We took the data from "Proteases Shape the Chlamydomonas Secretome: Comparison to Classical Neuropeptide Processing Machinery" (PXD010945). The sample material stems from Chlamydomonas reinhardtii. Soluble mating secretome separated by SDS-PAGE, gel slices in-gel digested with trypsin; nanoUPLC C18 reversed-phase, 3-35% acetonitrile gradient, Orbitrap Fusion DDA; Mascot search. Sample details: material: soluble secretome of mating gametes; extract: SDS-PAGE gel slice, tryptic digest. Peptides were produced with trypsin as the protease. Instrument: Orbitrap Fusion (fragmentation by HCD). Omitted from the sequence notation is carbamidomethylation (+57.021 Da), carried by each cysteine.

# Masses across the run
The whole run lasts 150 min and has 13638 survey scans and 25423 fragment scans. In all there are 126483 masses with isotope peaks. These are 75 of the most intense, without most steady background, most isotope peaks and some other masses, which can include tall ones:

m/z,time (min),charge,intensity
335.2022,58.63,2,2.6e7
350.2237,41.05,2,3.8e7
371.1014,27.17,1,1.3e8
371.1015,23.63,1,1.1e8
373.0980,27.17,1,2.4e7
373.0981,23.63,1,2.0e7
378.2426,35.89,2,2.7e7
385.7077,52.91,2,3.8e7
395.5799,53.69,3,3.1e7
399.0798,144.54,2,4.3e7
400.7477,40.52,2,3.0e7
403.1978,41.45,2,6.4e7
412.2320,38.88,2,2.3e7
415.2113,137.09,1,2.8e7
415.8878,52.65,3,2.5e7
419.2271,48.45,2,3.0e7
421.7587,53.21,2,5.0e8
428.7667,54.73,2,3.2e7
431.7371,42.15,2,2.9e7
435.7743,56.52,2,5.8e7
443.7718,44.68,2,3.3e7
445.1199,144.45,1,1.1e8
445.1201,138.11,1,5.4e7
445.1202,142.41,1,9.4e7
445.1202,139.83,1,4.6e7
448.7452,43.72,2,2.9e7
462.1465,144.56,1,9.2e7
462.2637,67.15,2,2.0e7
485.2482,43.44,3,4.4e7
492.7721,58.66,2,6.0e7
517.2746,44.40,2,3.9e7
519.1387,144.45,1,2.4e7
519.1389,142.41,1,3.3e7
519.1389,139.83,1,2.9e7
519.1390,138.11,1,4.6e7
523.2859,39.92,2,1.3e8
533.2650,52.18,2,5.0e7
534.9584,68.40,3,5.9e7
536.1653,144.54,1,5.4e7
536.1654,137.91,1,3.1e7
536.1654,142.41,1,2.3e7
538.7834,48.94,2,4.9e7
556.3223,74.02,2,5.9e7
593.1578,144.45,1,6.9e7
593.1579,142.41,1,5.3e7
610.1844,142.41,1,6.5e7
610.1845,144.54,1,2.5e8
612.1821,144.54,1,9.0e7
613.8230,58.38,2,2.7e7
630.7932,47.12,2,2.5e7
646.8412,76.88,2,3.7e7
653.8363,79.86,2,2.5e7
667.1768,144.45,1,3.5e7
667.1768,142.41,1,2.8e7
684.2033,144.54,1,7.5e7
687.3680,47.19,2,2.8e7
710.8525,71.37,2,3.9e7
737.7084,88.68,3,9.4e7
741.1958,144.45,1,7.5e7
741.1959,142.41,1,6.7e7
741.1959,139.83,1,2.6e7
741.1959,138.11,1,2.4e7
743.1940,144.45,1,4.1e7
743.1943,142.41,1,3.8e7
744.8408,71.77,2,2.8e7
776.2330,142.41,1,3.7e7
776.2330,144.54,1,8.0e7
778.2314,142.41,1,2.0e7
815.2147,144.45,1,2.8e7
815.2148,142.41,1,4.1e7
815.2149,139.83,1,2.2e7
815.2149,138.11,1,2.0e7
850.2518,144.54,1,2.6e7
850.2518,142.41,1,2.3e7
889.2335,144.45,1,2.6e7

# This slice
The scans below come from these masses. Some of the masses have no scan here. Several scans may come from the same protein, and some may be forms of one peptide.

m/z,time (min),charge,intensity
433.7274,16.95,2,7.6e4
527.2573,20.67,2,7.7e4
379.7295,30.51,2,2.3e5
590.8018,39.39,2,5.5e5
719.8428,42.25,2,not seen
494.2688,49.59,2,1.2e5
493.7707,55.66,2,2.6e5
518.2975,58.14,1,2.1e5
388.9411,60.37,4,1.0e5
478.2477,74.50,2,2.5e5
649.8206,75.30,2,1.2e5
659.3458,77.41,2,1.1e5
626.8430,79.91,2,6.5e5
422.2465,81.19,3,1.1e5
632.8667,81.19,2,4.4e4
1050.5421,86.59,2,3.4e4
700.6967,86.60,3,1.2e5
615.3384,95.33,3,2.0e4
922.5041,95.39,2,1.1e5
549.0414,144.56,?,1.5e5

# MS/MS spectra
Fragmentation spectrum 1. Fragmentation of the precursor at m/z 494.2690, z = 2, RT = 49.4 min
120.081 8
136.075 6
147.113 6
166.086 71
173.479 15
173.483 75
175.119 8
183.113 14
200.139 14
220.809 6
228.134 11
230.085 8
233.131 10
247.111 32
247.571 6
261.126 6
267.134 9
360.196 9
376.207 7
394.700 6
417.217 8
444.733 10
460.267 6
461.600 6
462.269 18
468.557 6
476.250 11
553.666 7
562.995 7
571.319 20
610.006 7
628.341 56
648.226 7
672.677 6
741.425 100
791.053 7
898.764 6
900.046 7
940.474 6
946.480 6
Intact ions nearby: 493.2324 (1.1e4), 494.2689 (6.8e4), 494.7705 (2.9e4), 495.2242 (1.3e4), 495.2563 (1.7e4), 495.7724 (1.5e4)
Fragment ions:
y1	175.119
y5	571.319
y6	628.341
y7	741.425
y8^2	444.733
b2	247.111
b3	360.196
b4	417.217
b2-CH4SO	183.113
parent-CH4SO^2	462.269
Best candidate: VM[+15.9949]LGPEVAR
How sure: 99%
Protein: Uncharacterized protein (CHLRE_03g206550v5, A8IX81)

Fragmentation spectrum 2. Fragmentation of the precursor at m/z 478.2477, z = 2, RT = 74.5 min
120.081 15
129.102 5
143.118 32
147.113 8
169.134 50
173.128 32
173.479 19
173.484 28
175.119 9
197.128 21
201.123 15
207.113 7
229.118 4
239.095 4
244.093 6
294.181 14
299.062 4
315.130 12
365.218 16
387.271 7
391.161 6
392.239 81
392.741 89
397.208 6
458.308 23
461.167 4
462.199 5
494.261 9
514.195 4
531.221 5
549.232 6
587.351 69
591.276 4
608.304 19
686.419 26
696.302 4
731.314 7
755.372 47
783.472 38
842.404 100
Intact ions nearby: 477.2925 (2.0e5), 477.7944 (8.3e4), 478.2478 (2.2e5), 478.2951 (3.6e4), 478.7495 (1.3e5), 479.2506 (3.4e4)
Fragment ions:
y1	147.113
y2	294.181
y3	365.218
y4	494.261
y5	608.304
y6	755.372
y7	842.404
b2	201.123
b5	591.276
y1-H2O	129.102
a2	173.128
internal-NEA	315.130
internal-FNE	391.161
internal-FNEA	462.199
imm(F)	120.081
Best candidate: ISFNEAFK
How sure: 99%
Protein: Uncharacterized protein (CHLRE_03g206550v5, A8IX81)
Further peaks fit a co-eluting peptide: GIPVEAVIR (2+, m/z 477.29): y1 175.119, y3 387.271, y4 458.308, y5 587.351, y6 686.419, y7 783.472

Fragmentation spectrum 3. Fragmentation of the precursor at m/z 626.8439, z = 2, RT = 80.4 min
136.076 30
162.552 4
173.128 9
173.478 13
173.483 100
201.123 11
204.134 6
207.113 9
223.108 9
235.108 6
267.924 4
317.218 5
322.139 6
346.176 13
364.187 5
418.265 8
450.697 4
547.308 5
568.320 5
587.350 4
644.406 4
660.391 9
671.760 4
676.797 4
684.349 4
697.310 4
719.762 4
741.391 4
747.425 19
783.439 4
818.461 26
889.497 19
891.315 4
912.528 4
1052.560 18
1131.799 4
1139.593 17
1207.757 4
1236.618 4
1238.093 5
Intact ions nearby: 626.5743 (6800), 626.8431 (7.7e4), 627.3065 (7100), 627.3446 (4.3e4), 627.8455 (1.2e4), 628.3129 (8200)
Fragment ions:
y2	204.134
y3	317.218
y4	418.265
y5	547.308
y6	660.391
y7	747.425
y8	818.461
y9	889.497
y10	1052.560
y11	1139.593
b2	201.123
b3	364.187
b3-H2O	346.176
a2	173.128
internal-YA-CO	207.113
internal-YA	235.108
internal-SYA	322.139
imm(Y)	136.076
Best candidate: ISYAASLETLGK
How sure: 99%
Protein: Aminotransferase class I/classII large domain-containing protein (CHLRE_02g147302v5, A0A2K3E3U1)

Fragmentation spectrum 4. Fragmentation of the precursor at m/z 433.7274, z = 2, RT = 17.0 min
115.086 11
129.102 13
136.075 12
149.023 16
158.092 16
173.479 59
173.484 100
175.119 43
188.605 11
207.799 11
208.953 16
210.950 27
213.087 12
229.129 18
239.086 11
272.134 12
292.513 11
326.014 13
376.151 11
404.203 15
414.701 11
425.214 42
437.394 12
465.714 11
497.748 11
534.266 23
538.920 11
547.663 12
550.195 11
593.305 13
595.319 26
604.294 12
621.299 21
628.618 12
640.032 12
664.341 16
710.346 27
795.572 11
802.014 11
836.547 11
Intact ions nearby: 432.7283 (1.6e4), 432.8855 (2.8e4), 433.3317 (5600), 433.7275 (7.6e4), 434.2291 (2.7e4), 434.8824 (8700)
Fragment ions:
y1	175.119
y5	595.319
y6	710.346
b2	272.134
b4	534.266
b5	621.299
y1-NH3	158.092
y2-NH3	229.129
a5	593.305
parent-NH3^2	425.214
imm(Y)	136.075
Best candidate: RDYVSAR
How sure: 99%
Protein: Aminotransferase class I/classII large domain-containing protein (CHLRE_02g147302v5, A0A2K3E3U1)

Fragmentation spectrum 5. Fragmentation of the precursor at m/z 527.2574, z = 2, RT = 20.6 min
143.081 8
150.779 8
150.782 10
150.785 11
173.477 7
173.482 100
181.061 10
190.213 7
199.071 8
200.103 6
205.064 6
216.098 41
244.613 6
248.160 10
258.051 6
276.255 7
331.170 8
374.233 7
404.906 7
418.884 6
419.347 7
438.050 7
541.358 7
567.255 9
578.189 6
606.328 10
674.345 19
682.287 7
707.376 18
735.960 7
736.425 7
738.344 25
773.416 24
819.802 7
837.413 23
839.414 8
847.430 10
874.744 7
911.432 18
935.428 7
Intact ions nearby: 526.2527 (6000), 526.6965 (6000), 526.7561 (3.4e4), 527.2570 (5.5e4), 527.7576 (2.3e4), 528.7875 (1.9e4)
Fragment ions:
y2	248.160
y5	606.328
y6	707.376
y8	911.432
b2	143.081
b3	200.103
y8-CH4SO	847.430
Best candidate: AAGM[+15.9949]TCVVTK
How sure: 90%
Protein: Uncharacterized protein (CHLRE_03g206550v5, A8IX81)

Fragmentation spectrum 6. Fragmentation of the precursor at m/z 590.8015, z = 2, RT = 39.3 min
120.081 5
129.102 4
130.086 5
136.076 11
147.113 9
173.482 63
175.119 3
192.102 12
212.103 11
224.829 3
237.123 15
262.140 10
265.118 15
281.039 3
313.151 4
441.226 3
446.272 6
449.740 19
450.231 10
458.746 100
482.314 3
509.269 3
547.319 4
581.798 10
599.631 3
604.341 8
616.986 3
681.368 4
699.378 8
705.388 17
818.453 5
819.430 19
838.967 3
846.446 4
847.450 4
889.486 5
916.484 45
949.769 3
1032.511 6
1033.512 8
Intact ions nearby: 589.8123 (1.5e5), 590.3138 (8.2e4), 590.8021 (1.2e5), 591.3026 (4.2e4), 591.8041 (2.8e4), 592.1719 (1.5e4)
Fragment ions:
y1	175.119
y4	446.272
y5	547.319
y6	604.341
y7	705.388
y8	819.430
y9	916.484
y9^2	458.746
y10^2	509.269
b2	265.118
y9-H2O^2	449.740
y9-NH3^2	450.231
a2	237.123
parent-H2O^2	581.798
internal-PN	212.103
internal-TPN	313.151
imm(Y)	136.076
Best candidate: YTPNTGTSALR
How sure: 99%
Protein: Aminotransferase class I/classII large domain-containing protein (CHLRE_02g147302v5, A0A2K3E3U1)

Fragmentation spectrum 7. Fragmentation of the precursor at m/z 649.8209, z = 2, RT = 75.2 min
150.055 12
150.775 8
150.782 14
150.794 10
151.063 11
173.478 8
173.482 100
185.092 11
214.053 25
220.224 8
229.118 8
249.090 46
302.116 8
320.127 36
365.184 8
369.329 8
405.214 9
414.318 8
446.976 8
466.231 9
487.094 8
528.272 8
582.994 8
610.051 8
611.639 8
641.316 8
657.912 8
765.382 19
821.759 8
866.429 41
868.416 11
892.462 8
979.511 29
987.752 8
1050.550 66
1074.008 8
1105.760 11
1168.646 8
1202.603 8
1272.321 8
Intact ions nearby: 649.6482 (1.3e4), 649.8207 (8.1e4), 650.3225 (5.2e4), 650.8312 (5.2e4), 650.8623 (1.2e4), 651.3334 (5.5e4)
Fragment ions:
y3	365.184
y4	466.231
y7	765.382
y8	866.429
y9	979.511
y10	1050.550
b2	249.090
b3	320.127
b2-CH4SO	185.092
b3-H2O	302.116
internal-DL	229.118
Best candidate: TM[+15.9949]ALTDLATSMK
How sure: 99%
Protein: Aminotransferase class I/classII large domain-containing protein (CHLRE_02g147302v5, A0A2K3E3U1)

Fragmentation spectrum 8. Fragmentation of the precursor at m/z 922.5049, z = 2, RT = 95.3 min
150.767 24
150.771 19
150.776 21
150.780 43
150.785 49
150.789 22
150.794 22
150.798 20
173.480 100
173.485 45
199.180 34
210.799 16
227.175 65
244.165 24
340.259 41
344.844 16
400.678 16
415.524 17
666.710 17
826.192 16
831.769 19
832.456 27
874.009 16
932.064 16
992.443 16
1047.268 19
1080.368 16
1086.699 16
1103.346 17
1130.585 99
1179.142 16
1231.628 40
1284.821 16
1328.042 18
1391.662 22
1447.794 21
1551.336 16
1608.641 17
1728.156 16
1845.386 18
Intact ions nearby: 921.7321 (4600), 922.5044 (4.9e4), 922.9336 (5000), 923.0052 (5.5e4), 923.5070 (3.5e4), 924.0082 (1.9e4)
Fragment ions:
y2	244.165
y8	832.456
y11	1130.585
y12	1231.628
y13	1391.662
b2	227.175
b3	340.259
a2	199.180
Best candidate: LLILCTPSNPTGAVYPK
How sure: 90%
Protein: Aminotransferase class I/classII large domain-containing protein (CHLRE_02g147302v5, A0A2K3E3U1)

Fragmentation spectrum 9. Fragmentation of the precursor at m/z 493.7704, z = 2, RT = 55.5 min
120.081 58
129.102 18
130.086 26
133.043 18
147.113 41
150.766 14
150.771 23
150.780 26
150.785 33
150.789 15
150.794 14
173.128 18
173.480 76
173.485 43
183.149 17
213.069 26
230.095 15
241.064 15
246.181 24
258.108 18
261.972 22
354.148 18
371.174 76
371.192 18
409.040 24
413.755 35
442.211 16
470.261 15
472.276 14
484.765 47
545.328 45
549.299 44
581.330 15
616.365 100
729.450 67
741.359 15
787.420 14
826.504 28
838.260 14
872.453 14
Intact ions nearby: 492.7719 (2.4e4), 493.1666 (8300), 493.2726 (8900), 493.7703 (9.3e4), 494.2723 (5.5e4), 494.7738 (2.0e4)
Fragment ions:
y1	147.113
y2	246.181
y5	545.328
y6	616.365
y7	729.450
y8	826.504
y8^2	413.755
b3	371.174
b4	442.211
b7	741.359
y1-H2O	129.102
y1-NH3	130.086
a1	133.043
a2	230.095
parent-H2O^2	484.765
internal-AGE	258.108
internal-IAGE	371.192
internal-PIAGEL	581.330
Best candidate: CPIAGELVK
How sure: 99%
Protein: Lipoyl-binding domain-containing protein (CHLRE_01g037850v5, A0A2K3E776)

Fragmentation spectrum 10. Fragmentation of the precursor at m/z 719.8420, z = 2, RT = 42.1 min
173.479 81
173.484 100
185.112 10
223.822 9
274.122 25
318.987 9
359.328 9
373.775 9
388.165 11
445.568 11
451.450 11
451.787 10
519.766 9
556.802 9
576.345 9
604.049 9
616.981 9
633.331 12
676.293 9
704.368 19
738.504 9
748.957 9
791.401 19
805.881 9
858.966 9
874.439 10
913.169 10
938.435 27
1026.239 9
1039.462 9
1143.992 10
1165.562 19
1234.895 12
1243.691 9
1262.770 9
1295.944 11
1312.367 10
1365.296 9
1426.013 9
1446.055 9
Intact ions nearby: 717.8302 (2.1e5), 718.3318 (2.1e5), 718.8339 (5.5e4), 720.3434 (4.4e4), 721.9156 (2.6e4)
Fragment ions:
y6	633.331
y7	704.368
y8	791.401
y9	938.435
y11	1165.562
b2	274.122
b3	388.165
y9-CH4SO	874.439
Best candidate: LCNIM[+15.9949]SASSANVR
How sure: 99%
Protein: Uncharacterized protein (CHLRE_03g206550v5, A8IX81)

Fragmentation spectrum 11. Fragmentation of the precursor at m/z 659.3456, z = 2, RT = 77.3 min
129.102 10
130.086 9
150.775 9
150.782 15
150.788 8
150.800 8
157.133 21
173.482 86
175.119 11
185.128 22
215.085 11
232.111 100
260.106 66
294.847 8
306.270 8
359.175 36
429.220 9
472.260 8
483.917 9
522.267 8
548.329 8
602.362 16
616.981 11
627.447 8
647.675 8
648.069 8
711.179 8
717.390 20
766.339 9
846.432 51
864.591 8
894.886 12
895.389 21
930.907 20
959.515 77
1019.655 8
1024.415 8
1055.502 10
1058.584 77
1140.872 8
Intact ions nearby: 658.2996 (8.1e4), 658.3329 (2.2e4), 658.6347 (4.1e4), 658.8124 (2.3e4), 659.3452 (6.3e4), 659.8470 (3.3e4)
Fragment ions:
y1	175.119
y6	602.362
y7	717.390
y8	846.432
y9	959.515
y10	1058.584
b2	260.106
b3	359.175
b4	472.260
a2	232.111
Best candidate: CVVIEDSGIGLR
How sure: 99%
Protein: Uncharacterized protein (CHLRE_03g206550v5, A8IX81)

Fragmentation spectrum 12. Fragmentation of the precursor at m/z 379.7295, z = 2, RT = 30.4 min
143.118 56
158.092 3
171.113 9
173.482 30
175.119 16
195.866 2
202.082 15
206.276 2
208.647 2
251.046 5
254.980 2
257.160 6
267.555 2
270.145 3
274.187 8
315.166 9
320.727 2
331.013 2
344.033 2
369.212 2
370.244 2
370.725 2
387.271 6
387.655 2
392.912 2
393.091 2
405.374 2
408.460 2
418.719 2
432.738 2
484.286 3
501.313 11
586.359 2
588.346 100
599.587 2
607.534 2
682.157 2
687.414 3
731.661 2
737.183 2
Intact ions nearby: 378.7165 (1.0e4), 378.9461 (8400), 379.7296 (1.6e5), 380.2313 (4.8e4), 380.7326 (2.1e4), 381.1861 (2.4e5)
Fragment ions:
y1	175.119
y2	274.187
y3	387.271
y4	501.313
y5	588.346
y6	687.414
b2	171.113
y1-NH3	158.092
y2-NH3	257.160
y3-NH3	370.244
y4-NH3	484.286
a2	143.118
parent-H2O^2	370.725
internal-SN	202.082
internal-SNI	315.166
Best candidate: AVSNIVR
How sure: 99%
Protein: Uncharacterized protein (CHLRE_03g206550v5, A8IX81)

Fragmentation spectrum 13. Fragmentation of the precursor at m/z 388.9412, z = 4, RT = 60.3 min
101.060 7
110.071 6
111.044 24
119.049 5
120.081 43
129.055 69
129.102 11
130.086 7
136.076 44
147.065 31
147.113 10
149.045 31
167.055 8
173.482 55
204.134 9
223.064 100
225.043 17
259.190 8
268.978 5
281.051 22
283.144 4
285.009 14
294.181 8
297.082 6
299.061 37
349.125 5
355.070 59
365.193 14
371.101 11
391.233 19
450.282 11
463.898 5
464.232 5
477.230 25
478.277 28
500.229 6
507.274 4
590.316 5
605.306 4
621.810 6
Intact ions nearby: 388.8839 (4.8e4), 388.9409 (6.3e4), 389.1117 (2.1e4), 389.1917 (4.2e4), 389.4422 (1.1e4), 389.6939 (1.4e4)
Fragment ions:
y1	147.113
y2	294.181
y3	391.233
y8^2	507.274
y10^2	621.810
y11^3	463.898
y1-H2O	129.102
y1-NH3	130.086
a2	283.144
imm(H)	110.071
imm(F)	120.081
imm(Y)	136.076
y11^3 iso1	464.232
Best candidate: YFNDHLDKEPFK
How sure: 99%
Protein: Uncharacterized protein (CHLRE_03g206550v5, A8IX81)

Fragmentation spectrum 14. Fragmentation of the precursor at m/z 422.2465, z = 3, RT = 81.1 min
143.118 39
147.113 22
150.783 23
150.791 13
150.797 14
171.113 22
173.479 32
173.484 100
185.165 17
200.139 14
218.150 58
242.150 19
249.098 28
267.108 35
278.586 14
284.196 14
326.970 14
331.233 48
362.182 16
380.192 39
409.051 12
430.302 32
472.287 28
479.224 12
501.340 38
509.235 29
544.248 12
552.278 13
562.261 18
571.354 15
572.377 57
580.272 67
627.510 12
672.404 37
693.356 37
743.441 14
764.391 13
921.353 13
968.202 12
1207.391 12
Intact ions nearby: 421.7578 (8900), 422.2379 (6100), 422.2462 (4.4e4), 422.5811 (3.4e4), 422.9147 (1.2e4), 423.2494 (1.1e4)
Fragment ions:
y1	147.113
y2	218.150
y3	331.233
y4	430.302
y5	501.340
y6	572.377
b2	267.108
b3	380.192
b4	509.235
b5	580.272
b6	693.356
b7	764.391
y2-H2O	200.139
b2-H2O	249.098
b3-H2O	362.182
b5-H2O	562.261
a5	552.278
internal-AV-CO	143.118
internal-AV	171.113
internal-AAV	242.150
internal-AVI	284.196
Best candidate: EHLEALAAVIAK
How sure: 99%
Protein: Aminotransferase class I/classII large domain-containing protein (CHLRE_02g147302v5, A0A2K3E3U1)

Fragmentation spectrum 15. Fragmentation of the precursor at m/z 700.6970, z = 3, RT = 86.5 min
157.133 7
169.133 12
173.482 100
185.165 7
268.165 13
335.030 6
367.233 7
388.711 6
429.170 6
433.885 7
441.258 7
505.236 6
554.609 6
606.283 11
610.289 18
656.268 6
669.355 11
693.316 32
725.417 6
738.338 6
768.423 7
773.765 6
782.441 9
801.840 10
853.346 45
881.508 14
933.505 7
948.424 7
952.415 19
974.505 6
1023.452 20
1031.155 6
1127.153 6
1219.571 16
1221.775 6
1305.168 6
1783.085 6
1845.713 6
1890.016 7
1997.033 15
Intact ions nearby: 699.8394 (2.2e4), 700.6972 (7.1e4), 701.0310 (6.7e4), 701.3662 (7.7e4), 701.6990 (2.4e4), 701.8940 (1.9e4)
Fragment ions:
y4	505.236
y5	606.283
y6	693.316
y7	853.346
y8	952.415
y9	1023.452
y11	1219.571
y11^2	610.289
b8	725.417
b9	782.441
b10	881.508
a2	185.165
internal-PVA	268.165
internal-VPVA	367.233
Best candidate: LVGEAIAAGVPVAVCSTSNER
How sure: 90%
Protein: Uncharacterized protein (CHLRE_03g206550v5, A8IX81)

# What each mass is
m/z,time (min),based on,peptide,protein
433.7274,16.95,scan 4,RDYVSAR,Aminotransferase class I/classII large domain-containing protein (A0A2K3E3U1)
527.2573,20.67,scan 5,AAGM[+15.9949]TCVVTK,Uncharacterized protein (A8IX81)
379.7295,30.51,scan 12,AVSNIVR,Uncharacterized protein (A8IX81)
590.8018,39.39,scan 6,YTPNTGTSALR,Aminotransferase class I/classII large domain-containing protein (A0A2K3E3U1)
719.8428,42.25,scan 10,LCNIM[+15.9949]SASSANVR,Uncharacterized protein (A8IX81)
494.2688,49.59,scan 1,VM[+15.9949]LGPEVAR,Uncharacterized protein (A8IX81)
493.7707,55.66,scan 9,CPIAGELVK,Lipoyl-binding domain-containing protein (A0A2K3E776)
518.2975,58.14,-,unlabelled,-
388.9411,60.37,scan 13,YFNDHLDKEPFK,Uncharacterized protein (A8IX81)
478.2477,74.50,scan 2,ISFNEAFK,Uncharacterized protein (A8IX81)
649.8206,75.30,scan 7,TM[+15.9949]ALTDLATSMK,Aminotransferase class I/classII large domain-containing protein (A0A2K3E3U1)
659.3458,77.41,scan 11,CVVIEDSGIGLR,Uncharacterized protein (A8IX81)
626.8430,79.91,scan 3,ISYAASLETLGK,Aminotransferase class I/classII large domain-containing protein (A0A2K3E3U1)
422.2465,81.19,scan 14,EHLEALAAVIAK,Aminotransferase class I/classII large domain-containing protein (A0A2K3E3U1)
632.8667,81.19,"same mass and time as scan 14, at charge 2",EHLEALAAVIAK,Aminotransferase class I/classII large domain-containing protein (A0A2K3E3U1)
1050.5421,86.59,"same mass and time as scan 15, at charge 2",LVGEAIAAGVPVAVCSTSNER,Uncharacterized protein (A8IX81)
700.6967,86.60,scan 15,LVGEAIAAGVPVAVCSTSNER,Uncharacterized protein (A8IX81)
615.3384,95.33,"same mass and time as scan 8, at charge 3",LLILCTPSNPTGAVYPK,Aminotransferase class I/classII large domain-containing protein (A0A2K3E3U1)
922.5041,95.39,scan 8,LLILCTPSNPTGAVYPK,Aminotransferase class I/classII large domain-containing protein (A0A2K3E3U1)
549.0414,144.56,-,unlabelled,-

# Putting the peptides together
- Scans 1, 2, 5, 10, 11, 12, 13 and 15: 8 peptides of Uncharacterized protein (CHLRE_03g206550v5, A8IX81). These scans cover residues 61-68, 98-109, 150-186, 220-231, 235-244 and 277-289 of its 290 residues.
- Scans 3, 4, 6, 7, 8 and 14: 6 peptides of Aminotransferase class I/classII large domain-containing protein (CHLRE_02g147302v5, A0A2K3E3U1). These scans cover residues 29-40, 77-87, 180-208, 317-323 and 393-404 of its 425 residues.